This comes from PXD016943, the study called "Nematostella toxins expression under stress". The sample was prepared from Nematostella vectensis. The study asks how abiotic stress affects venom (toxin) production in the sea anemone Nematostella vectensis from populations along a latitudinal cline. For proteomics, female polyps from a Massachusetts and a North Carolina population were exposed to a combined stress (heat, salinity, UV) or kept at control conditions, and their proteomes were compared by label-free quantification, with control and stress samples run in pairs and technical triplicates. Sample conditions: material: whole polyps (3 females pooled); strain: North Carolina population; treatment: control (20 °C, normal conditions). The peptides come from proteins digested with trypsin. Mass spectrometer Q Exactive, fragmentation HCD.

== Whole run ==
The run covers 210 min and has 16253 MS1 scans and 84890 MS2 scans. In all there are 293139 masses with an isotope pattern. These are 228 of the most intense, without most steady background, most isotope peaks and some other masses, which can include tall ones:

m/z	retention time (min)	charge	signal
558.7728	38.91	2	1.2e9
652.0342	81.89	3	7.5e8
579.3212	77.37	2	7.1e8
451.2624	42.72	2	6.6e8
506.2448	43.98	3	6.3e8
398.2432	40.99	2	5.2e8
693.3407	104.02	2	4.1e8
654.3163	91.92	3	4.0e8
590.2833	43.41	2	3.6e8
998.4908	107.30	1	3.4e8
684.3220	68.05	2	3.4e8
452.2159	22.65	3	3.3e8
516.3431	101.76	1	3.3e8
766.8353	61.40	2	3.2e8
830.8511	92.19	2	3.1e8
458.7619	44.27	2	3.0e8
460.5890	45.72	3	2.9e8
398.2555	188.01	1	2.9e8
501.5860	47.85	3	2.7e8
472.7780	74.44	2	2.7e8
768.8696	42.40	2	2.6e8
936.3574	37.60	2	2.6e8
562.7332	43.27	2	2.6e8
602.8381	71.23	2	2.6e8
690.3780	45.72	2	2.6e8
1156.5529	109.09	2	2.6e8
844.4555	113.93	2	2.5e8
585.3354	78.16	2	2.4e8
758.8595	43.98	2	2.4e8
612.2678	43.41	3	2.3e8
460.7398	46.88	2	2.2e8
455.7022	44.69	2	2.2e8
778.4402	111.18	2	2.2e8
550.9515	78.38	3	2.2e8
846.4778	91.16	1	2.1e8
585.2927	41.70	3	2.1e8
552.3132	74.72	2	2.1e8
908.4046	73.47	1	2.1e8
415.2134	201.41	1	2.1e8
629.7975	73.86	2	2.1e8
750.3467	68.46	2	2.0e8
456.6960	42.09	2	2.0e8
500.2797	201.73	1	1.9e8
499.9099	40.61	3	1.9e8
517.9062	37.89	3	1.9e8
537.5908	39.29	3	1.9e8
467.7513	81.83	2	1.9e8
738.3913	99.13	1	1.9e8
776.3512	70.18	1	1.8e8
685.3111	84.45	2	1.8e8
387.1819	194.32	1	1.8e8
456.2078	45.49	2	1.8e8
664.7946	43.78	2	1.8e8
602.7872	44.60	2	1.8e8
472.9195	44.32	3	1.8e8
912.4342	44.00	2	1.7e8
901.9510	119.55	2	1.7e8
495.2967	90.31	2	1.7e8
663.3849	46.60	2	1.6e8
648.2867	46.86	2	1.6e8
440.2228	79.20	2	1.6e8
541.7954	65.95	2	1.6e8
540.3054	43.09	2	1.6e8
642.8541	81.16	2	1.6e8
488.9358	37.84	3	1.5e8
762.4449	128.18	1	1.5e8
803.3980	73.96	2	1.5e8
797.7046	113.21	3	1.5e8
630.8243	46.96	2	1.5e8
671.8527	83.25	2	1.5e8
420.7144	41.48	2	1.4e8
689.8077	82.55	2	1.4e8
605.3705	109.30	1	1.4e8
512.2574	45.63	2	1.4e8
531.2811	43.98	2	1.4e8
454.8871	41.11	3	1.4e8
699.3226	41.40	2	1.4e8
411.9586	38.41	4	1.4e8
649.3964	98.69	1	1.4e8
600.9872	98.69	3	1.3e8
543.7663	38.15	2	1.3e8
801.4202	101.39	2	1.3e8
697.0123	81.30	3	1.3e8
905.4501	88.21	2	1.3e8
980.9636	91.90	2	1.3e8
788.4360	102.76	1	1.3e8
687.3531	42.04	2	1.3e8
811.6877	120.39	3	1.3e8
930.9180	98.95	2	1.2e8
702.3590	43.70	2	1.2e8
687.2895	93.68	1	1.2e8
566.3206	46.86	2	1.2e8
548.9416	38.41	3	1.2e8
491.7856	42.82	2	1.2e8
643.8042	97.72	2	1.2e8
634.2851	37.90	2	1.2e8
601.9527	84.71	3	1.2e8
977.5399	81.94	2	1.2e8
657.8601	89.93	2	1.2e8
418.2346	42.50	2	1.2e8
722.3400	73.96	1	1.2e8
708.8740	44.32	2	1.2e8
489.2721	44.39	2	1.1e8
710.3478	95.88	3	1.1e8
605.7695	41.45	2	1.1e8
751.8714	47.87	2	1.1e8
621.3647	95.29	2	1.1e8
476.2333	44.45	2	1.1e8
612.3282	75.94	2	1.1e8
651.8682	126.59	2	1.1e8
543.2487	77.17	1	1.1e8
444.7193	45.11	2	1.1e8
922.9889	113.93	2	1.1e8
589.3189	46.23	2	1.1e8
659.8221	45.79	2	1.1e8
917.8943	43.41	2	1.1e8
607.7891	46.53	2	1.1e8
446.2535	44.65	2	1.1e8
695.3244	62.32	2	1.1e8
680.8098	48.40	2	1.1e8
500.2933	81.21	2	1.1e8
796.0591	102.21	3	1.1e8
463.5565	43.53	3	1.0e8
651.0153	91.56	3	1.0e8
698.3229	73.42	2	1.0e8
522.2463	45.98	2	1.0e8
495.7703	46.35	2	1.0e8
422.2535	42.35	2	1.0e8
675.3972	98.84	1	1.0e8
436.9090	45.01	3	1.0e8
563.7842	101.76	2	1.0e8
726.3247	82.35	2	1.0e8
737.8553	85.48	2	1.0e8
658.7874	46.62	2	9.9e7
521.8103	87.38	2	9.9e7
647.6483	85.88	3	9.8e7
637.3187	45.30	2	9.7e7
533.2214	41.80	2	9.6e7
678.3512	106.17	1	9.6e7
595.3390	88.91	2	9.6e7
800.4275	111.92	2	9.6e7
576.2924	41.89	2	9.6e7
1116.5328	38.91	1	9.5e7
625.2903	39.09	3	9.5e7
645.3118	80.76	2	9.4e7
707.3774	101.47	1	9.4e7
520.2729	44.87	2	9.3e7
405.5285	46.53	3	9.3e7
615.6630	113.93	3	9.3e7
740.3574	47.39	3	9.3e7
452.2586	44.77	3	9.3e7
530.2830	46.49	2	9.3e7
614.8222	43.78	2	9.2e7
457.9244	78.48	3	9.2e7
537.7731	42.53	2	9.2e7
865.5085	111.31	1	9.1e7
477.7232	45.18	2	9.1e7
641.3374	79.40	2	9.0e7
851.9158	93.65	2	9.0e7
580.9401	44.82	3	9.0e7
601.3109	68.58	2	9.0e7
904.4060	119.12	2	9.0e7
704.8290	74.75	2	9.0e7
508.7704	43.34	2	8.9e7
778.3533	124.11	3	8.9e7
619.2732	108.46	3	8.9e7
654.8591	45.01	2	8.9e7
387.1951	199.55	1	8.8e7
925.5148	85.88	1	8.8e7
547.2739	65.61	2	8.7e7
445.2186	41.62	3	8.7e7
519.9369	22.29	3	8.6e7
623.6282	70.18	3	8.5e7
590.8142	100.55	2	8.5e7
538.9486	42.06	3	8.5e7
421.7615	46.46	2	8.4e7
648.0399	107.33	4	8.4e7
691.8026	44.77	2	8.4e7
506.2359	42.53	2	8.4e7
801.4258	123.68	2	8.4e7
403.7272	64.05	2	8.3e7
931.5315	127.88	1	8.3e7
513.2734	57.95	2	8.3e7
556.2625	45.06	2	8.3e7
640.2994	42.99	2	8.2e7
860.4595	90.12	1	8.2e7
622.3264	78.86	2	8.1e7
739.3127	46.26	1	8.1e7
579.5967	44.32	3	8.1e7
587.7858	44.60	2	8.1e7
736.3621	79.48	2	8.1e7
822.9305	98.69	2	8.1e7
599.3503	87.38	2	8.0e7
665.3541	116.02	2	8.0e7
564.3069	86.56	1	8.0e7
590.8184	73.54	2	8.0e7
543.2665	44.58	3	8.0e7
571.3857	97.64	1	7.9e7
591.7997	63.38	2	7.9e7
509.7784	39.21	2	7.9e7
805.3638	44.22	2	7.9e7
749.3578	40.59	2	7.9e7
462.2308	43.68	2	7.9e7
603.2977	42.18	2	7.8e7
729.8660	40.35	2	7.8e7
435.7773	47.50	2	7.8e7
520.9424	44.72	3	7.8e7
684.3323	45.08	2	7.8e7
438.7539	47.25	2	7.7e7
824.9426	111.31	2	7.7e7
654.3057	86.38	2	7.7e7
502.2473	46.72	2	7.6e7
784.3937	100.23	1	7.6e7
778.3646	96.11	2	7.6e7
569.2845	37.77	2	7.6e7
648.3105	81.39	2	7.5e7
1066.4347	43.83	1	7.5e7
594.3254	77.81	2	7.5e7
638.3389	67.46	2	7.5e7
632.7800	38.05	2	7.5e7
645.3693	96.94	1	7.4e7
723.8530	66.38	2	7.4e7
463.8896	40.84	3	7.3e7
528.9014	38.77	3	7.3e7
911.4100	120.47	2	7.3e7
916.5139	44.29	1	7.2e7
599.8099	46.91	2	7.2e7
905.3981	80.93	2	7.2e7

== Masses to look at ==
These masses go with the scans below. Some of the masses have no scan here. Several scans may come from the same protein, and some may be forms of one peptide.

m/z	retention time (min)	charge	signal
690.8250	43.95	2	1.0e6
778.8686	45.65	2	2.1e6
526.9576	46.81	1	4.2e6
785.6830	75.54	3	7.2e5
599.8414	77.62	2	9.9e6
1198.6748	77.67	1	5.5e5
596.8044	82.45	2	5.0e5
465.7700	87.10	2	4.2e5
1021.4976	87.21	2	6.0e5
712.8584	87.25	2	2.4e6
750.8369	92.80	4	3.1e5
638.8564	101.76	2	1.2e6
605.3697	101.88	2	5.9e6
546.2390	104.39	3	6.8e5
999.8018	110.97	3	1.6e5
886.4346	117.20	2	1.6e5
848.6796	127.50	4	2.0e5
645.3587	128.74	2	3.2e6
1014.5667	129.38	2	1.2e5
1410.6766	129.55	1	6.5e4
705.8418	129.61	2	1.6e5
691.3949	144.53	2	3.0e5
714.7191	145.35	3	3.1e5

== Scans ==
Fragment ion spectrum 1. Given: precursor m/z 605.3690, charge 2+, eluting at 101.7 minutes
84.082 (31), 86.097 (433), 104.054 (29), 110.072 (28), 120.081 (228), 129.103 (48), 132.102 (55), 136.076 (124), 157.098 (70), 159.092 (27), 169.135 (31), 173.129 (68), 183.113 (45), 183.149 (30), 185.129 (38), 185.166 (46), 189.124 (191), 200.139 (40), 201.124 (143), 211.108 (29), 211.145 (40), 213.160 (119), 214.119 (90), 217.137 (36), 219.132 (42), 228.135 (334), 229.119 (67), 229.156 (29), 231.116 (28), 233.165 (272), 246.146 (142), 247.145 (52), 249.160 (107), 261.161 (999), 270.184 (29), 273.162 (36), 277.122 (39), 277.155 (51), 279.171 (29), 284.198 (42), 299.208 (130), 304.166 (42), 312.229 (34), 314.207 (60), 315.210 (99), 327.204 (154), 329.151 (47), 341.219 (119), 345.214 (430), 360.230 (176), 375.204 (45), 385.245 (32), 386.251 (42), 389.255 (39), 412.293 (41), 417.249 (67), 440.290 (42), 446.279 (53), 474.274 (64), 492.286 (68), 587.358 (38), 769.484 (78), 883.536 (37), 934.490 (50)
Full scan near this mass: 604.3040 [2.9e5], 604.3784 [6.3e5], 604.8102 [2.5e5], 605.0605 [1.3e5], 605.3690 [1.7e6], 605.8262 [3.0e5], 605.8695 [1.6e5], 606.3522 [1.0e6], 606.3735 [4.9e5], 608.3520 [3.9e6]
Peaks accounted for:
| m/z | ion |
|---|---|
| 769.484 | y7 |
| 385.245 | y7++ |
| 883.536 | y8 +N |
| 228.135 | b2 +LN |
| 327.204 | b3 +V |
| 129.103 | y1-H2O |
| 229.156 | y2-NH3 |
| 412.293 | y4-H2O |
| 211.108 | b2-NH3 |
| 200.139 | a2 |
| 299.208 | a3 |
| 284.198 | internal AIV |
| 84.082 | imm. K-NH3 |
| 86.097 | imm. L/I |
Best match: LNVNPIEAIVK, probability 25%; alternatively other, probability 75%

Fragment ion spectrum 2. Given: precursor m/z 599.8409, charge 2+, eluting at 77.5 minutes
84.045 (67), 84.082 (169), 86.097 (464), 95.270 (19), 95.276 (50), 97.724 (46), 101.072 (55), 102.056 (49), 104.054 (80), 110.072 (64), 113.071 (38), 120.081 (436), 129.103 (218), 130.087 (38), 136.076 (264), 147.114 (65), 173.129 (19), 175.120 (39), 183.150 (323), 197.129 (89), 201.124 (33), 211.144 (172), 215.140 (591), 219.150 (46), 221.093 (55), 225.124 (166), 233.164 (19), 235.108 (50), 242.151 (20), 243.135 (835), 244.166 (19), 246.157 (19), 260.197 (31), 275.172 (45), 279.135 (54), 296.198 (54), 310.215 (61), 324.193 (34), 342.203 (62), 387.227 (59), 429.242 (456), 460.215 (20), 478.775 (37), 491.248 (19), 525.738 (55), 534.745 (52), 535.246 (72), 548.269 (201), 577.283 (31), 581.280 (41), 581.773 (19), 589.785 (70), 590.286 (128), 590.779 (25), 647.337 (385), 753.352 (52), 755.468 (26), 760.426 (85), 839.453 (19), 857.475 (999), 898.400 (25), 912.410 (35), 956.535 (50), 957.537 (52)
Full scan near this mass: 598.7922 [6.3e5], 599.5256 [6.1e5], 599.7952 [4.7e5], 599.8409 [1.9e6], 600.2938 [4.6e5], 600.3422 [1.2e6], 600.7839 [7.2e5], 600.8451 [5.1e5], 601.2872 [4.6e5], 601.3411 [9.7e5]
Peaks accounted for:
| m/z | ion |
|---|---|
| 147.114 | y1 +K |
| 275.172 | y3 +GA |
| 491.248 | y5 +SE |
| 548.269 | y6 +G |
| 647.337 | y7 +V |
| 760.426 | y8 +I |
| 857.475 | y9 +P |
| 429.242 | y9++ |
| 478.775 | y10++ +V |
| 243.135 | b2 +EL |
| 342.203 | b3 +V |
| 129.103 | y1-H2O |
| 130.087 | y1-NH3 |
| 201.124 | y2-NH3 |
| 225.124 | b2-H2O |
| 324.193 | b3-H2O |
| 102.056 | a1 |
| 215.140 | a2 |
| 183.150 | internal PI-CO |
| 197.129 | internal VP |
| 211.144 | internal PI |
| 310.215 | internal LVP |
| 84.045 | imm. E-H2O |
| 84.082 | imm. K-NH3 |
| 86.097 | imm. L/I |
Best match: ELVPIVGSEGAK, probability 99%

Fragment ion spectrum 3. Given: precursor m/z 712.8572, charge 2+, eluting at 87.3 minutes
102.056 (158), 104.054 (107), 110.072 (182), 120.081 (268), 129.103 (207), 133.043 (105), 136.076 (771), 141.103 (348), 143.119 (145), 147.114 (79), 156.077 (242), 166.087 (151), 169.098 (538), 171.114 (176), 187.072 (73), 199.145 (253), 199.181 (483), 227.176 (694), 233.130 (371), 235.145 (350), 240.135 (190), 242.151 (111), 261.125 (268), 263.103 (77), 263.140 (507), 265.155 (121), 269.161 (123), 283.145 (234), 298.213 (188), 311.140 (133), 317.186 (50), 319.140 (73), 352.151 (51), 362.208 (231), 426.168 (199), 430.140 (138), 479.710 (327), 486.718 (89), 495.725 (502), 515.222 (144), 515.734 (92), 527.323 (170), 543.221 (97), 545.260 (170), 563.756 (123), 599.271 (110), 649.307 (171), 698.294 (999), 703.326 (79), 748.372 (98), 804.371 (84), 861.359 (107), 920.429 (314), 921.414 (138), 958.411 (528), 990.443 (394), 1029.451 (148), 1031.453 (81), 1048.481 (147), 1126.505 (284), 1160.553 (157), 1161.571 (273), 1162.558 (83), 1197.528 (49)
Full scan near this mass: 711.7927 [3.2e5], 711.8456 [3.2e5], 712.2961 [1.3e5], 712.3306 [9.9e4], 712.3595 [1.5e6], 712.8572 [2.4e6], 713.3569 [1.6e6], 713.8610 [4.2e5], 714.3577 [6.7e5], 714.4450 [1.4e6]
Peaks accounted for:
| m/z | ion |
|---|---|
| 166.087 | y1 +F |
| 265.155 | y2 +V |
| 703.326 | b6 |
| 804.371 | b7 +T |
| 990.443 | b9 +GE |
| 495.725 | b9++ |
| 545.260 | b10++ +V |
| 1160.553 | b11 +A |
| 486.718 | b9-H2O++ |
| 133.043 | a1 |
| 102.056 | imm. E |
| 104.054 | imm. M |
| 120.081 | imm. F |
Best match: C[Carbamidomethyl]SKPVMTGEVAVF, probability 99%

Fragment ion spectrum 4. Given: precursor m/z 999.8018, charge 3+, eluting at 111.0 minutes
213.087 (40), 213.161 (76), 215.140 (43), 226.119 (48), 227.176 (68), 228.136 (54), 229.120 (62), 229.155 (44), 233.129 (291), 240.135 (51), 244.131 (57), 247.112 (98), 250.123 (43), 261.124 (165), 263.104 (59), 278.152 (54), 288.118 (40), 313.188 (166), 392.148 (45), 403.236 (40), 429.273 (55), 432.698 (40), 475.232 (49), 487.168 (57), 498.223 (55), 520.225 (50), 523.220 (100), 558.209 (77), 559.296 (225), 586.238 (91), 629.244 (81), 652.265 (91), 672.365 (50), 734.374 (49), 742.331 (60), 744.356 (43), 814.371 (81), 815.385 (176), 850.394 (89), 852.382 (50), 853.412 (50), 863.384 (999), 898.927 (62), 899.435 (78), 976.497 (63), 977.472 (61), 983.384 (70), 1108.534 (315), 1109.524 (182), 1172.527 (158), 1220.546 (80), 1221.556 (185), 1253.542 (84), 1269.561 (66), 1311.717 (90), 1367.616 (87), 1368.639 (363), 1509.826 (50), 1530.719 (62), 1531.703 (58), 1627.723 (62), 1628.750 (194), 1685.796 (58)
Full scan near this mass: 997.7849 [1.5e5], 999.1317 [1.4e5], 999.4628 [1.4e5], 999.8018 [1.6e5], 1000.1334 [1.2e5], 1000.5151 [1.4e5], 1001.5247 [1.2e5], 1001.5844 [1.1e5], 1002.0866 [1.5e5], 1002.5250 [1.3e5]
Peaks accounted for: none made
Best match: no reliable match

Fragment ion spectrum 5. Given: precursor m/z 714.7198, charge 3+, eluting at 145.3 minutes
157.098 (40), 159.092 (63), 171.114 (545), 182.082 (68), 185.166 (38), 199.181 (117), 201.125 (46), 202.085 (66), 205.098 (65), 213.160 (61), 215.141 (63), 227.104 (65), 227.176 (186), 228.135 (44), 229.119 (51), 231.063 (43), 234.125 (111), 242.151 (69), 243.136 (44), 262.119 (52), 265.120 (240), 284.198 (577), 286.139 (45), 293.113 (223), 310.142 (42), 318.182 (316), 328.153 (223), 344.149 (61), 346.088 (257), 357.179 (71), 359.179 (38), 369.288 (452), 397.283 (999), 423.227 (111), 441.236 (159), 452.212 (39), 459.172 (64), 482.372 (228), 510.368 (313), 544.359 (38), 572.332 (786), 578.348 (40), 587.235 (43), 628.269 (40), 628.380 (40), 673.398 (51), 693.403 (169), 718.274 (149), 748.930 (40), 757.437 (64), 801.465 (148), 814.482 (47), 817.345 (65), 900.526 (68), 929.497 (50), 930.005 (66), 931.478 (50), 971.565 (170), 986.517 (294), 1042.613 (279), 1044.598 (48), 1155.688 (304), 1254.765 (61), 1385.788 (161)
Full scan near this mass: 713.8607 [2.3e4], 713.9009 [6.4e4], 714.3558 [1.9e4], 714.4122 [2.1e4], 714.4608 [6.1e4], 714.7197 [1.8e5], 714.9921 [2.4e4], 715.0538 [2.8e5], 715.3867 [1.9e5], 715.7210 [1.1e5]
Peaks accounted for:
| m/z | ion |
|---|---|
| 544.359 | y4 |
| 673.398 | y5 +E |
| 801.465 | y6 +Q |
| 900.526 | y7 +V |
| 971.565 | y8 +A |
| 1042.613 | y9 +A |
| 1155.688 | y10 +I |
| 578.348 | y10++ |
| 1254.765 | y11 +V |
| 1385.788 | y12 +M |
| 693.403 | y12++ |
| 757.437 | y13++ +Q |
| 986.517 | y17++ |
| 171.114 | b2 +AV |
| 286.139 | b3 +D |
| 748.930 | y13-NH3++ |
| 242.151 | internal AAV |
| 284.198 | internal VIA |
| 344.149 | internal DDL |
| 346.088 | internal DDD |
| 357.179 | internal DLQ |
| 459.172 | internal DDDL |
Best match: AVDDDLQMVIAAVQEQLRK, probability 99%

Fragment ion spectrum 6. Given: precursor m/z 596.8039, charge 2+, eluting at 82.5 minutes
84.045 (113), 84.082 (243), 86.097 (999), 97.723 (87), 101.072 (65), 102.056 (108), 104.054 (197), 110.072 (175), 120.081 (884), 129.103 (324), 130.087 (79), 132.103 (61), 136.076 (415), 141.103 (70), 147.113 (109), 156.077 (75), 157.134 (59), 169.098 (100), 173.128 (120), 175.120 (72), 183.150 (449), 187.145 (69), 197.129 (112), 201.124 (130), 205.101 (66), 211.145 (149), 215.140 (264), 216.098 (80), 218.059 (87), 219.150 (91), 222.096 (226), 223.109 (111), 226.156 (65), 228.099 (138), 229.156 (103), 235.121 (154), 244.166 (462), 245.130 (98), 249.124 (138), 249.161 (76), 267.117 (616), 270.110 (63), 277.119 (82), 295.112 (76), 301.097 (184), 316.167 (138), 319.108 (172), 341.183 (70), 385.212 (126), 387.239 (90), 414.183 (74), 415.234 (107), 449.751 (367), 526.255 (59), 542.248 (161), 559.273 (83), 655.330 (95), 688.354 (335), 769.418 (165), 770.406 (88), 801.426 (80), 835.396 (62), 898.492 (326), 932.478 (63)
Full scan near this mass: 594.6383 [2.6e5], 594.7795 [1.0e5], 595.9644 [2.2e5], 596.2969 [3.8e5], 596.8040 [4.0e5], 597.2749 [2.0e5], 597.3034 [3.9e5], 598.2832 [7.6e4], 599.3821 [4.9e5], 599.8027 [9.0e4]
Peaks accounted for:
| m/z | ion |
|---|---|
| 147.113 | y1 +K |
| 244.166 | y2 +P |
| 688.354 | y6 |
| 898.492 | y8 +PI |
| 449.751 | y8++ |
| 295.112 | b2 +MY |
| 129.103 | y1-H2O |
| 130.087 | y1-NH3 |
| 226.156 | y2-H2O |
| 267.117 | a2 |
| 542.248 | internal PISED |
| 655.330 | internal PISEDI |
| 84.045 | imm. E-H2O |
| 84.082 | imm. K-NH3 |
| 86.097 | imm. L/I |
| 102.056 | imm. E |
| 104.054 | imm. M |
| 136.076 | imm. Y |
Best match: MYPISEDIPK, probability 99%

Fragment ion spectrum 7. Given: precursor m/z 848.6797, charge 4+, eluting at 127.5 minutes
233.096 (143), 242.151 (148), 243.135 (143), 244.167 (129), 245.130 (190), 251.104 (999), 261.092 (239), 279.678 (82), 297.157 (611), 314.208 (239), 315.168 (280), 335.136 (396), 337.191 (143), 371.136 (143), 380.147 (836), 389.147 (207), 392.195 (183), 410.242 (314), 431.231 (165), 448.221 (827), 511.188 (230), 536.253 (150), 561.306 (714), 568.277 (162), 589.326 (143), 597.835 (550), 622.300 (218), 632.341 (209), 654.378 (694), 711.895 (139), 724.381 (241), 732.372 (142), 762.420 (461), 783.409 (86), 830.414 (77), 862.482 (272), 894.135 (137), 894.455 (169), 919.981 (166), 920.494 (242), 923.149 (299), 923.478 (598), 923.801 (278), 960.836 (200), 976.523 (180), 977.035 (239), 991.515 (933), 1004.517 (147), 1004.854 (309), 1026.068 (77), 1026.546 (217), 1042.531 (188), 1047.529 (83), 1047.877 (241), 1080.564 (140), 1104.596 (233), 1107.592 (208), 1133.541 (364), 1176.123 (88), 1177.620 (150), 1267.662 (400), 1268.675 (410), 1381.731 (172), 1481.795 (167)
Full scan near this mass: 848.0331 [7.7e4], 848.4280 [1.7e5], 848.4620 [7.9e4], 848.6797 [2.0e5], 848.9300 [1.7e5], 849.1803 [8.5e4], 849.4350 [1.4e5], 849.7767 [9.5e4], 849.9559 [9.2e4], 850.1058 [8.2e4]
Peaks accounted for:
| m/z | ion |
|---|---|
| 279.678 | y4++ |
| 337.191 | y5++ +D |
| 597.835 | y10++ |
| 654.378 | y11++ +L |
| 711.895 | y12++ +D |
| 762.420 | y13++ +T |
| 862.482 | y15++ +SI |
| 919.981 | y16++ +D |
| 976.523 | y17++ +I |
| 1026.068 | y18++ +V |
| 1107.592 | y19++ +Y |
| 1176.123 | y20++ +H |
| 894.135 | y24+++ |
| 923.149 | y25+++ +S |
| 960.836 | y26+++ +L |
| 1004.517 | y27+++ +M |
| 1047.529 | y28+++ +E |
| 251.104 | b2 +SY |
| 380.147 | b3 +E |
| 511.188 | b4 +M |
| 1177.620 | y10-NH3 |
| 589.326 | y10-NH3++ |
| 233.096 | b2-H2O |
| 297.157 | internal LSN-H2O |
| 315.168 | internal LSN |
| 923.478 | y25+++ isotope |
| 1004.854 | y27+++ isotope |
Best match: SYEMLSNSGAHYVIDSITDLPPVIDDINRR with an M+1 precursor, probability 95%

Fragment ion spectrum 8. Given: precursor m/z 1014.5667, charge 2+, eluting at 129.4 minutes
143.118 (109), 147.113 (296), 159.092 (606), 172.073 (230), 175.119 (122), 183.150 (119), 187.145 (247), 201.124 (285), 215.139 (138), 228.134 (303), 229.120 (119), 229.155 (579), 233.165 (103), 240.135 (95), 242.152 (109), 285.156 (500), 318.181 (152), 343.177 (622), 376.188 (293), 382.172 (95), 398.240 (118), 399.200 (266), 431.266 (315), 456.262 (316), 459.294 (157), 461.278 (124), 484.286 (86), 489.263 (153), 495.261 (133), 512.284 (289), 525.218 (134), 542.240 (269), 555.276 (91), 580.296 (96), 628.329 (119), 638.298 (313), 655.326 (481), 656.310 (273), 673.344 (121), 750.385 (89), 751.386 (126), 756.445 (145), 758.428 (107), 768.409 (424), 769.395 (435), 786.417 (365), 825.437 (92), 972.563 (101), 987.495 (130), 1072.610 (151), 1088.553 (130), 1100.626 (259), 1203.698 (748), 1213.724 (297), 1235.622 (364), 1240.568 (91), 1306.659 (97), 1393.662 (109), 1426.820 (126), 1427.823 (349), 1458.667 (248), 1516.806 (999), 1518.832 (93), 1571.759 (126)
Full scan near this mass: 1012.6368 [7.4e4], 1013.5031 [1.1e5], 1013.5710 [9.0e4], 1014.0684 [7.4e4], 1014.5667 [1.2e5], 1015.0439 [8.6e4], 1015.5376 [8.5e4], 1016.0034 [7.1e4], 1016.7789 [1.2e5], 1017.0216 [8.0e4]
Peaks accounted for: none made
Best match: no reliable match

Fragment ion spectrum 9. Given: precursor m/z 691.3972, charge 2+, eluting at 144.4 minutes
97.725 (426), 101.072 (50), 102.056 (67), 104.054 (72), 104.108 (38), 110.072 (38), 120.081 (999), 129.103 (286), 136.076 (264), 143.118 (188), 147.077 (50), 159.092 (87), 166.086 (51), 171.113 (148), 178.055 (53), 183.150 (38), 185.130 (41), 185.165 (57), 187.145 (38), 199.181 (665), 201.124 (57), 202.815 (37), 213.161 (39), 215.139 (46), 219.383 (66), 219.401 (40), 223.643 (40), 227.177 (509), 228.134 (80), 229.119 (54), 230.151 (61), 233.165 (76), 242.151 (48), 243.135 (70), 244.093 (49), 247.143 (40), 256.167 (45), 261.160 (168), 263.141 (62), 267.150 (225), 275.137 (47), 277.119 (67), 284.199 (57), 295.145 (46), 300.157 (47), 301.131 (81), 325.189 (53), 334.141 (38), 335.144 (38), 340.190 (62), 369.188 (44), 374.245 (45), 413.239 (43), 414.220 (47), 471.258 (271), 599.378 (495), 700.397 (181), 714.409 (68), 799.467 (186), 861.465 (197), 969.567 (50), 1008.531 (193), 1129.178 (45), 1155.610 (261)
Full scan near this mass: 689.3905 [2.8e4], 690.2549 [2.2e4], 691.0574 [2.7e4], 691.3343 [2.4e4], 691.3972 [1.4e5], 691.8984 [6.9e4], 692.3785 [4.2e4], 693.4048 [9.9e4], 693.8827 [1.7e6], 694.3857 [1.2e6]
Peaks accounted for:
| m/z | ion |
|---|---|
| 599.378 | y5 |
| 714.409 | y6 +D |
| 861.465 | y7 +F |
| 1008.531 | y8 +F |
| 1155.610 | y9 +F |
| 227.177 | b2 +IL |
| 374.245 | b3 +F |
| 129.103 | y1-H2O |
| 199.181 | a2 |
| 215.139 | internal EL-CO |
| 233.165 | internal LF-CO |
| 243.135 | internal EL |
| 261.160 | internal LF |
| 267.150 | internal FF-CO |
| 295.145 | internal FF |
| 340.190 | internal PEL |
| 102.056 | imm. E |
| 120.081 | imm. F |
Best match: ILFFFDPELIK, probability 85%; alternatively other, probability 15%

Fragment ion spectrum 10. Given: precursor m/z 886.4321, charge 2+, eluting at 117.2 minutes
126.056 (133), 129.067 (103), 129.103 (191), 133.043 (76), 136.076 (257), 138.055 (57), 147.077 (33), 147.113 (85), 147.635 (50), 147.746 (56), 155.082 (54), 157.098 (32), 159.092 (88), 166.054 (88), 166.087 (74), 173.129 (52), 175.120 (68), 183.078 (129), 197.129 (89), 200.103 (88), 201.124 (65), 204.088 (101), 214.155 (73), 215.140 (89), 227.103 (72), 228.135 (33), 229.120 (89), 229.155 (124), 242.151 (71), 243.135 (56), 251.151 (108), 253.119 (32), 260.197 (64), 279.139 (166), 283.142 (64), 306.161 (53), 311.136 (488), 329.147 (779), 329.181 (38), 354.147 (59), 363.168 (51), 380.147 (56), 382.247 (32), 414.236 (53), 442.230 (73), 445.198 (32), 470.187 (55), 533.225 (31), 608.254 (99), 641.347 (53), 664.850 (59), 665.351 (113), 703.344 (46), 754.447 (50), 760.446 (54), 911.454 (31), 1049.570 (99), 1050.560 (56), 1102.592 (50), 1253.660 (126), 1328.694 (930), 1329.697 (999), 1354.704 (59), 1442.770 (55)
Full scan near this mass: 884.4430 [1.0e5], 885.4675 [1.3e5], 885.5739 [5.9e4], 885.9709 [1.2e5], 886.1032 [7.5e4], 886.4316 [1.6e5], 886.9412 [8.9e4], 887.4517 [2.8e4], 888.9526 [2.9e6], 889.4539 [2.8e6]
Peaks accounted for:
| m/z | ion |
|---|---|
| 147.113 | y1 +K |
| 260.197 | y2 +L |
| 1049.570 | y9 |
| 1253.660 | y11 +GF |
| 1354.704 | y12 +T |
| 129.103 | y1-H2O |
| 133.043 | imm. C(cam) |
Best match: IGSC[Carbamidomethyl]TGFTSEMVEILK, probability 90%

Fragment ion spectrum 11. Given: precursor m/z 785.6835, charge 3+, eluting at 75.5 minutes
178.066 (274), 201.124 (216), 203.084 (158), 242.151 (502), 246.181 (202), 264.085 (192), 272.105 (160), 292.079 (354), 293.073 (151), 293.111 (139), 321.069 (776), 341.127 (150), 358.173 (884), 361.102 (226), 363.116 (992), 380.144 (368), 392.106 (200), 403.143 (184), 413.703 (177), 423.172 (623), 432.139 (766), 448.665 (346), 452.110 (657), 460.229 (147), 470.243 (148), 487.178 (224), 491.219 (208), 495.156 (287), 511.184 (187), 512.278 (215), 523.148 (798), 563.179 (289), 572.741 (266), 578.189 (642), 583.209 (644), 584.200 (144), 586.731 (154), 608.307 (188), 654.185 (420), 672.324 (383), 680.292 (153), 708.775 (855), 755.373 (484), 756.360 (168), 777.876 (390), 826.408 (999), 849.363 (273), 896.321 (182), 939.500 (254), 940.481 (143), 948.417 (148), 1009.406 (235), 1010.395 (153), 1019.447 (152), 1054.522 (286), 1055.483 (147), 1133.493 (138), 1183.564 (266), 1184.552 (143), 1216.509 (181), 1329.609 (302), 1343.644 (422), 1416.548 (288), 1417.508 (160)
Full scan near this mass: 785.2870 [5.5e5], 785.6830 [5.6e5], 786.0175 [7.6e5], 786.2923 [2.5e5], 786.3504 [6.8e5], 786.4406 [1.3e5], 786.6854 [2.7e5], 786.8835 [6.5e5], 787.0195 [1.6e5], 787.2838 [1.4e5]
Peaks accounted for:
| m/z | ion |
|---|---|
| 246.181 | y2 +VK |
| 512.278 | y4 +HE |
| 755.373 | y6 +NE |
| 826.408 | y7 +A |
| 413.703 | y7++ |
| 939.500 | y8 +I |
| 470.243 | y8++ |
| 1054.522 | y9 +D |
| 1183.564 | y10 +E |
| 272.105 | b2 +C[Pyro-carbamidomethyl]K |
| 896.321 | b7 |
| 448.665 | b7++ |
| 1009.406 | b8 +L |
| 586.731 | b9++ +Y |
| 1416.548 | b11 +ED |
| 708.775 | b11++ |
| 1329.609 | y11-NH3 |
Best match: C[Pyro-carbamidomethyl]KQEDHDLYEDIANEHEVK, probability 70%; alternatively other, probability 30%

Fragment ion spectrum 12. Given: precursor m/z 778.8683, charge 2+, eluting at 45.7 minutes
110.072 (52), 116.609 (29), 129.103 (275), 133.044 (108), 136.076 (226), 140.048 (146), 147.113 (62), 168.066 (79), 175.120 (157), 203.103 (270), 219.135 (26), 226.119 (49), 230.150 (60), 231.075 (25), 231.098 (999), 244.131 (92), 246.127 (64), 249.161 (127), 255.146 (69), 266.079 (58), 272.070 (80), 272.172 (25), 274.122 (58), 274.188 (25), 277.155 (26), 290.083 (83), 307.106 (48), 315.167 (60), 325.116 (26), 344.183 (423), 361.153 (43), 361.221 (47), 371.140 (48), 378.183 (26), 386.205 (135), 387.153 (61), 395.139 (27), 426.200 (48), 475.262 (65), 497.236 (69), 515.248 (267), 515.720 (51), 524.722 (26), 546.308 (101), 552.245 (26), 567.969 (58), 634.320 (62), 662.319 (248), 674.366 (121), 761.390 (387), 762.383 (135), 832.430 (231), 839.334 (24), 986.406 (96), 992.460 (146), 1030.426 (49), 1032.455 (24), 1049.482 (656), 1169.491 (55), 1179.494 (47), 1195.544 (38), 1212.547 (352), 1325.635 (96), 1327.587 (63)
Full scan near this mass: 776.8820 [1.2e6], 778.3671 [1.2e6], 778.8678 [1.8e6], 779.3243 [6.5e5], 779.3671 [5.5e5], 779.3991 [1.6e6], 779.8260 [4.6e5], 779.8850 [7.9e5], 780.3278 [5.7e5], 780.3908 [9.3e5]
Peaks accounted for:
| m/z | ion |
|---|---|
| 175.120 | y1 +R |
| 274.188 | y2 +V |
| 361.221 | y3 +S |
| 475.262 | y4 +N |
| 674.366 | y6 +QA |
| 761.390 | y7 +S |
| 832.430 | y8 +A |
| 992.460 | y9 +C[Carbamidomethyl] |
| 1049.482 | y10 +G |
| 1212.547 | y11 +Y |
| 1325.635 | y12 +L |
| 231.098 | b2 +TE |
| 344.183 | b3 +L |
| 1032.455 | y10-NH3 |
| 203.103 | a2 |
| 249.161 | internal LY-CO |
| 277.155 | internal LY |
| 133.044 | imm. C(cam) |
| 136.076 | imm. Y |
Best match: TELYGC[Carbamidomethyl]ASQANSVR with an M+1 precursor, probability 90%

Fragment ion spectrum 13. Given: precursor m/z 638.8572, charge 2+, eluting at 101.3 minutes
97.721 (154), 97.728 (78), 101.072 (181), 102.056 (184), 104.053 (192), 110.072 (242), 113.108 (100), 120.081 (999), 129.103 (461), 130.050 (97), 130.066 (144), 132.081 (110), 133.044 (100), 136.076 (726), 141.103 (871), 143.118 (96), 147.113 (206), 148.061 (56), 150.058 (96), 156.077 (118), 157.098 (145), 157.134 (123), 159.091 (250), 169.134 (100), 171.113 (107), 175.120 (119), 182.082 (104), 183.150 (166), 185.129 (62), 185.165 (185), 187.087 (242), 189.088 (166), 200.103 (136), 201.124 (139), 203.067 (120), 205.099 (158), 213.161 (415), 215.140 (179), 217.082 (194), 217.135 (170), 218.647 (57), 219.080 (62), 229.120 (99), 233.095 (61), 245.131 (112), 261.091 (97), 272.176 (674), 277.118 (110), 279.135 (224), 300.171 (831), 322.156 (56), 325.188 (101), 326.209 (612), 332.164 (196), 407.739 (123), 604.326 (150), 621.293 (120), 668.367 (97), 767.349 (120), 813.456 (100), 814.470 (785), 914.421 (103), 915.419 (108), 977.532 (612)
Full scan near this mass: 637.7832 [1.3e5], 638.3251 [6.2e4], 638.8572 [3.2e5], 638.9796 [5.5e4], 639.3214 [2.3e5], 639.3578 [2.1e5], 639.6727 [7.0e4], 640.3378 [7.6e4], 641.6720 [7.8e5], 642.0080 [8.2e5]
Peaks accounted for:
| m/z | ion |
|---|---|
| 147.113 | y1 +K |
| 604.326 | y5 |
| 814.470 | y7 +PI |
| 407.739 | y7++ |
| 977.532 | y8 +Y |
| 300.171 | b2 +IW |
| 129.103 | y1-H2O |
| 272.176 | a2 |
| 325.188 | internal PIN |
| 668.367 | internal PINTLE |
| 102.056 | imm. E |
| 136.076 | imm. Y |
| 159.091 | imm. W |
Best match: IWYPINTLEK, probability 55%; alternatively other, probability 45%

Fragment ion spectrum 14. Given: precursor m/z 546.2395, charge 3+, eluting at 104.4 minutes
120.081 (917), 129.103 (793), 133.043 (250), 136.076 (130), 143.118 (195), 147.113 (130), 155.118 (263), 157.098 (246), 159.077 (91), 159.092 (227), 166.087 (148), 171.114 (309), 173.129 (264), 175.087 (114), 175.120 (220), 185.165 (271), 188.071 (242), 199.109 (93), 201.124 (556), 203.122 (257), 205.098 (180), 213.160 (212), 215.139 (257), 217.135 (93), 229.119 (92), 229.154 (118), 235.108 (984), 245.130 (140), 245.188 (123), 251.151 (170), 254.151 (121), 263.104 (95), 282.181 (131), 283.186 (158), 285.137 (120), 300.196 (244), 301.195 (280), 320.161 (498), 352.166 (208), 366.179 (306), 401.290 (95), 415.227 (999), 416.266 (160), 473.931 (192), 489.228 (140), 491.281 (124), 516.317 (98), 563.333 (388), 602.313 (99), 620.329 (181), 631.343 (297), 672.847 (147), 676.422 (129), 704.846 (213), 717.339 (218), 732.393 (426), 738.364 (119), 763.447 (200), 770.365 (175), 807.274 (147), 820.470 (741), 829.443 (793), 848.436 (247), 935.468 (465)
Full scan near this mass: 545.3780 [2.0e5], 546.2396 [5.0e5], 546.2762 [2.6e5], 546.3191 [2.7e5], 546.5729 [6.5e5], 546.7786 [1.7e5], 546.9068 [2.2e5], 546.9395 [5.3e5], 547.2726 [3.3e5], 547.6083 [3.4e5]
Peaks accounted for:
| m/z | ion |
|---|---|
| 205.098 | y1 +W |
| 352.166 | y2 +F |
| 489.228 | y3 +H |
| 602.313 | y4 +L |
| 717.339 | y5 +D |
| 807.274 | b7 |
| 133.043 | a1 |
| 120.081 | imm. F |
| 159.092 | imm. W |
Best match: C[Carbamidomethyl]GDKC[Carbamidomethyl]EGLDLHFW, probability 90%

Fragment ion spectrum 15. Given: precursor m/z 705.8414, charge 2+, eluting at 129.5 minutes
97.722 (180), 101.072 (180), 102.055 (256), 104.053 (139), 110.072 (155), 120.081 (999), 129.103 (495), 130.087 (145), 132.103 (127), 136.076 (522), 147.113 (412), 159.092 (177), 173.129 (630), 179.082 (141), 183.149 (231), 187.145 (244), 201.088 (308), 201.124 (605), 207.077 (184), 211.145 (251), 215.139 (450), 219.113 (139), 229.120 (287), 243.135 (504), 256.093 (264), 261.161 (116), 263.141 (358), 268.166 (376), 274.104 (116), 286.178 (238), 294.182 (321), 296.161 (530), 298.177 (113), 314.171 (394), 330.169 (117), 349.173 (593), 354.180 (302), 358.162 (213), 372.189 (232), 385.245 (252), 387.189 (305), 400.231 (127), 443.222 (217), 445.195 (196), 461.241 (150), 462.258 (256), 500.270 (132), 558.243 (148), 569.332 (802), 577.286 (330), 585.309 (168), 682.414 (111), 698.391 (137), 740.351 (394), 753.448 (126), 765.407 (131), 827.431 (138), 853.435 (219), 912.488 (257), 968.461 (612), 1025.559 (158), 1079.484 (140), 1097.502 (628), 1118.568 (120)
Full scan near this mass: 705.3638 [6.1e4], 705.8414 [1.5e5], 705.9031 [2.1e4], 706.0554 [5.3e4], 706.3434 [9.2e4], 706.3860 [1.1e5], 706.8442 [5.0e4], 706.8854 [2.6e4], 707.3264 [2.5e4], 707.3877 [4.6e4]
Peaks accounted for:
| m/z | ion |
|---|---|
| 147.113 | y1 +K |
| 349.173 | y3 +SD |
| 462.258 | y4 +I |
| 577.286 | y5 +D |
| 740.351 | y6 +Y |
| 853.435 | y7 +L |
| 968.461 | y8 +D |
| 1097.502 | y9 +E |
| 201.088 | b2 +[Acetyl]-AS |
| 314.171 | b3 +L |
| 558.243 | b5 +ED |
| 129.103 | y1-H2O |
| 130.087 | y1-NH3 |
| 1079.484 | y9-H2O |
| 296.161 | b3-H2O |
| 286.178 | a3 |
| 330.169 | internal SLE |
| 358.162 | internal LED |
| 445.195 | internal SLED |
| 102.055 | imm. E |
| 136.076 | imm. Y |
Best match: [Acetyl]-ASLEDLYDISDK, probability 99%

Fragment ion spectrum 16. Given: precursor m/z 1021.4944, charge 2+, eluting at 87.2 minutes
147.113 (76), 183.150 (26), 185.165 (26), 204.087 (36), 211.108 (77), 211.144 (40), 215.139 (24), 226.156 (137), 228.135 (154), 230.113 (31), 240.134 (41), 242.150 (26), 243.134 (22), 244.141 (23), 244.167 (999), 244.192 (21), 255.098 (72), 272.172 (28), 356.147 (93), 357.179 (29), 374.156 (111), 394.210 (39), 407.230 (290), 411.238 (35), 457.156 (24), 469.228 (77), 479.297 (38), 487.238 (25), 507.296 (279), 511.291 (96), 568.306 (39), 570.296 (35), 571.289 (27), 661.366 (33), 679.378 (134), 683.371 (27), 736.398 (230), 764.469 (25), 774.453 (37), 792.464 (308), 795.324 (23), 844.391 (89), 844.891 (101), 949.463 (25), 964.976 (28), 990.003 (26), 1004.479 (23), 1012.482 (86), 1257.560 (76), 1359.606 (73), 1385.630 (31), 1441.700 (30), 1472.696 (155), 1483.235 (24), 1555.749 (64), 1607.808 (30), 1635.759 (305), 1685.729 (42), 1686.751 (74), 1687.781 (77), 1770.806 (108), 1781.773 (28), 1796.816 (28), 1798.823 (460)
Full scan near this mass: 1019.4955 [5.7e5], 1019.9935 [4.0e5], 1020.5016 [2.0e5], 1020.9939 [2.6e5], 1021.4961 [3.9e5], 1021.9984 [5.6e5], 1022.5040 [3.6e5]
Peaks accounted for:
| m/z | ion |
|---|---|
| 147.113 | y1 +K |
| 244.167 | y2 +P |
| 407.230 | y3 +Y |
| 570.296 | y4 +Y |
| 683.371 | y5 +L |
| 1441.700 | y11 |
| 1555.749 | y12 +N |
| 374.156 | b3 +[Acetyl]-TET |
| 487.238 | b4 +L |
| 1359.606 | b11 |
| 1472.696 | b12 +L |
| 1635.759 | b13 +Y |
| 1798.823 | b14 +Y |
| 226.156 | y2-H2O |
| 255.098 | b2-H2O |
| 356.147 | b3-H2O |
| 469.228 | b4-H2O |
| 1781.773 | b14-NH3 |
| 1012.482 | p-H2O++ |
| 215.139 | internal TL |
| 228.135 | internal LN |
| 243.134 | internal EL |
Best match: [Acetyl]-TETLNSEQERELYYPK, probability 99%

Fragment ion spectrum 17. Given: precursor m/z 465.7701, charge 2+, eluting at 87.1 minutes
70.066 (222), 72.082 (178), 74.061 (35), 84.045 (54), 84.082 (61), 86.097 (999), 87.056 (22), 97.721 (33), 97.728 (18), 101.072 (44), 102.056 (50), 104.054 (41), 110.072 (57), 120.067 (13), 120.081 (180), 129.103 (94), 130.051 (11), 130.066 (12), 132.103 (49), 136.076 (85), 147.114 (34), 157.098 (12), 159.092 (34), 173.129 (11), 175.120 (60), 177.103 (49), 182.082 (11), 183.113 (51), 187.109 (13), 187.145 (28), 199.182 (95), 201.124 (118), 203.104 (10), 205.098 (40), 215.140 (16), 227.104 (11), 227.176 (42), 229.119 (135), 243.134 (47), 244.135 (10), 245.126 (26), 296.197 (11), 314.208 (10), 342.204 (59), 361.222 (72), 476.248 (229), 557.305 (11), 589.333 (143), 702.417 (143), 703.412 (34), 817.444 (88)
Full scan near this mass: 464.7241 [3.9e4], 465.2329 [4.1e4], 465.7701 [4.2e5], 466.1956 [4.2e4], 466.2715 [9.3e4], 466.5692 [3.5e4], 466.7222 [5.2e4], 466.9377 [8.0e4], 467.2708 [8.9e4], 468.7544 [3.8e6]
Peaks accounted for:
| m/z | ion |
|---|---|
| 175.120 | y1 +R |
| 361.222 | y3 +VS |
| 476.248 | y4 +D |
| 589.333 | y5 +I |
| 702.417 | y6 +L |
| 817.444 | y7 +D |
| 229.119 | b2 +LD |
| 342.204 | b3 +L |
| 245.126 | y2-NH3 |
| 201.124 | a2 |
| 314.208 | a3 |
| 187.109 | internal VS |
| 199.182 | internal LI-CO |
| 227.176 | internal LI |
| 72.082 | imm. V |
| 86.097 | imm. L/I |
Best match: LDLIDVSR, probability 99%

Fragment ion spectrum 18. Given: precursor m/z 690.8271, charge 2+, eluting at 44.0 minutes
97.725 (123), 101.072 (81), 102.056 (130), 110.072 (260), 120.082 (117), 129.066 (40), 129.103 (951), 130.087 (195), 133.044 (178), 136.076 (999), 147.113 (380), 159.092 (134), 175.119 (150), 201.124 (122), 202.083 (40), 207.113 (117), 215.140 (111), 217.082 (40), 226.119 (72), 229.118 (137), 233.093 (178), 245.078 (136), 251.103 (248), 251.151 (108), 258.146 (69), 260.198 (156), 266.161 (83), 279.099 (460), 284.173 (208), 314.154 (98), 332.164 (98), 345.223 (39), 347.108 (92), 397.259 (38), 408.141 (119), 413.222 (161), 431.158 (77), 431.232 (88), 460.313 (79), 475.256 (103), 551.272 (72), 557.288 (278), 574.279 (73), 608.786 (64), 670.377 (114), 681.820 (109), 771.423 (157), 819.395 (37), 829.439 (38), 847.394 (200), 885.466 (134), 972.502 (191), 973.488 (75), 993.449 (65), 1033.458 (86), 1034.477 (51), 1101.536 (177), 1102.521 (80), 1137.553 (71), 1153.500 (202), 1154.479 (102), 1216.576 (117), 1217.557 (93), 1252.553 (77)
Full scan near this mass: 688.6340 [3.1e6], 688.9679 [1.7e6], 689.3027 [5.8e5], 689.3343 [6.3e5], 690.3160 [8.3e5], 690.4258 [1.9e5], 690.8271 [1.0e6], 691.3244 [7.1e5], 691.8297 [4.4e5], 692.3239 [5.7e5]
Peaks accounted for:
| m/z | ion |
|---|---|
| 147.113 | y1 +K |
| 819.395 | y6 |
| 993.449 | y8 +SS |
| 1153.500 | y9 +C[Carbamidomethyl] |
| 1252.553 | y10 +V |
| 129.103 | y1-H2O |
| 130.087 | y1-NH3 |
| 258.146 | y2-H2O |
| 681.820 | p-H2O++ |
| 102.056 | imm. E |
| 133.044 | imm. C(cam) |
| 159.092 | imm. W |
Best match: KVC[Carbamidomethyl]SSDELWEK, probability 90%

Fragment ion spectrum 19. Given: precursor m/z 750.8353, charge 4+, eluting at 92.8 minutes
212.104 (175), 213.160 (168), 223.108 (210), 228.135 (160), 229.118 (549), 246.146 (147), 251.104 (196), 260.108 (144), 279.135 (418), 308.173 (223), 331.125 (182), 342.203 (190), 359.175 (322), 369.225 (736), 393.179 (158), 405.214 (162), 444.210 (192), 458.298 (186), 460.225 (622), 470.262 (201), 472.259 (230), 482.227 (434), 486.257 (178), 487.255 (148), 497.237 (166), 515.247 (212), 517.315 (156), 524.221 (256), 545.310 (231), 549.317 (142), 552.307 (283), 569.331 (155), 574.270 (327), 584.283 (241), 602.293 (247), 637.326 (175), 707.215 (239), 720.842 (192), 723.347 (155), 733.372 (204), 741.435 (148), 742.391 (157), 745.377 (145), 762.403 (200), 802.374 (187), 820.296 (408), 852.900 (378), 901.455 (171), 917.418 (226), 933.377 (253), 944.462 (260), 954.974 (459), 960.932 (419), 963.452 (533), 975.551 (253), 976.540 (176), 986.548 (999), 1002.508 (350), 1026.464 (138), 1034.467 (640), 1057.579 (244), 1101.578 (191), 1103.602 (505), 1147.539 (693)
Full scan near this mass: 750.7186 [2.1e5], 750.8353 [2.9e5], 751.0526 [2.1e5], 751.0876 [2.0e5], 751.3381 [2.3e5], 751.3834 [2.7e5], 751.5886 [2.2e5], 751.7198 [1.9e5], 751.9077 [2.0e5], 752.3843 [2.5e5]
Peaks accounted for:
| m/z | ion |
|---|---|
| 720.842 | y11++ |
| 802.374 | y12++ +Y |
| 852.900 | y13++ +T |
| 917.418 | y14++ +E |
| 960.932 | y15++ +S |
| 1034.467 | y16++ +F |
| 1147.539 | y18++ +LI |
| 707.215 | b6 |
| 820.296 | b7 +L |
| 933.377 | b8 +I |
| 497.237 | y7-H2O++ |
| 393.179 | internal YTQ |
Best match: C[Carbamidomethyl]AAC[Carbamidomethyl]DELIFSETYTQAEDRNWHQR, probability 90%

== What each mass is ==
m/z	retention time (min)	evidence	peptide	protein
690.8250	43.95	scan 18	KVC[Carbamidomethyl]SSDELWEK	F-box domain-containing protein (A7SRI6)
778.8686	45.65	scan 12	TELYGC[Carbamidomethyl]ASQANSVR with an M+1 precursor	-
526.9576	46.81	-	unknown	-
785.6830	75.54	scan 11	C[Pyro-carbamidomethyl]KQEDHDLYEDIANEHEVK (uncertain)	Testin (A7RFY0), if the peptide is right
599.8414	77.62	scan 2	ELVPIVGSEGAK	Testin (A7RFY0)
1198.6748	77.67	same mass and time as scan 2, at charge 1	ELVPIVGSEGAK	Testin (A7RFY0)
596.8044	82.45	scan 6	MYPISEDIPK	Translation initiation factor eIF2B subunit gamma (A7S6S6)
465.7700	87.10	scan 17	LDLIDVSR	F-box domain-containing protein (A7SRI6)
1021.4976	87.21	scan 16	[Acetyl]-TETLNSEQERELYYPK	Testin (A7RFY0)
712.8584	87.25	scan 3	C[Carbamidomethyl]SKPVMTGEVAVF	Testin (A7RFY0)
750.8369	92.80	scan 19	C[Carbamidomethyl]AAC[Carbamidomethyl]DELIFSETYTQAEDRNWHQR	Testin (A7RFY0)
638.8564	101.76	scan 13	IWYPINTLEK (uncertain)	Translation initiation factor eIF2B subunit gamma (A7S6S6), if the peptide is right
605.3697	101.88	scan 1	LNVNPIEAIVK (only a guess)	Phosphonoacetaldehyde hydrolase (A7SCZ3), if the peptide is right
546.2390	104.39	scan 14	C[Carbamidomethyl]GDKC[Carbamidomethyl]EGLDLHFW	Testin (A7RFY0)
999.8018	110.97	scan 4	unknown	-
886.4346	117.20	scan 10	IGSC[Carbamidomethyl]TGFTSEMVEILK	Phosphonoacetaldehyde hydrolase (A7SCZ3)
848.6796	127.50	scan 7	SYEMLSNSGAHYVIDSITDLPPVIDDINRR with an M+1 precursor	Phosphonoacetaldehyde hydrolase (A7SCZ3)
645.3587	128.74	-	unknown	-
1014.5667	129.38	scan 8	unknown	-
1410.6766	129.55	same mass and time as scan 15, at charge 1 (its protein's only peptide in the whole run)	[Acetyl]-ASLEDLYDISDK	Peptidase M20 domain-containing protein 2 (A7RFH7) (rests on one peptide)
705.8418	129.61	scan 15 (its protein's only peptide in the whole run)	[Acetyl]-ASLEDLYDISDK	Peptidase M20 domain-containing protein 2 (A7RFH7) (rests on one peptide)
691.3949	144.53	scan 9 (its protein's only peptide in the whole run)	ILFFFDPELIK	Phosphatidylserine synthase (A7SUJ0) (rests on one peptide)
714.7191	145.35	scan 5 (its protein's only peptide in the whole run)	AVDDDLQMVIAAVQEQLRK	EF-hand domain-containing family member C2 (A7SUE4) (rests on one peptide)

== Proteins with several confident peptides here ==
- Scans 2, 3, 14, 16 and 19: 5 peptides of Testin (NEMVEDRAFT_v1g158093, A7RFY0). These scans cover residues 2-17, 34-46, 129-140, 203-215 and 265-288 of its 384 residues. Scan 11 may belong here too.
- Scans 7 and 10: 2 peptides of Phosphonoacetaldehyde hydrolase (NEMVEDRAFT_v1g244396, A7SCZ3). These scans cover residues 188-203 and 299-328 of its 335 residues. Scan 1 may belong here too.
- Scans 17 and 18: 2 peptides of F-box domain-containing protein (NEMVEDRAFT_v1g173515, A7SRI6). These scans cover residues 106-113 and 123-133 of its 210 residues.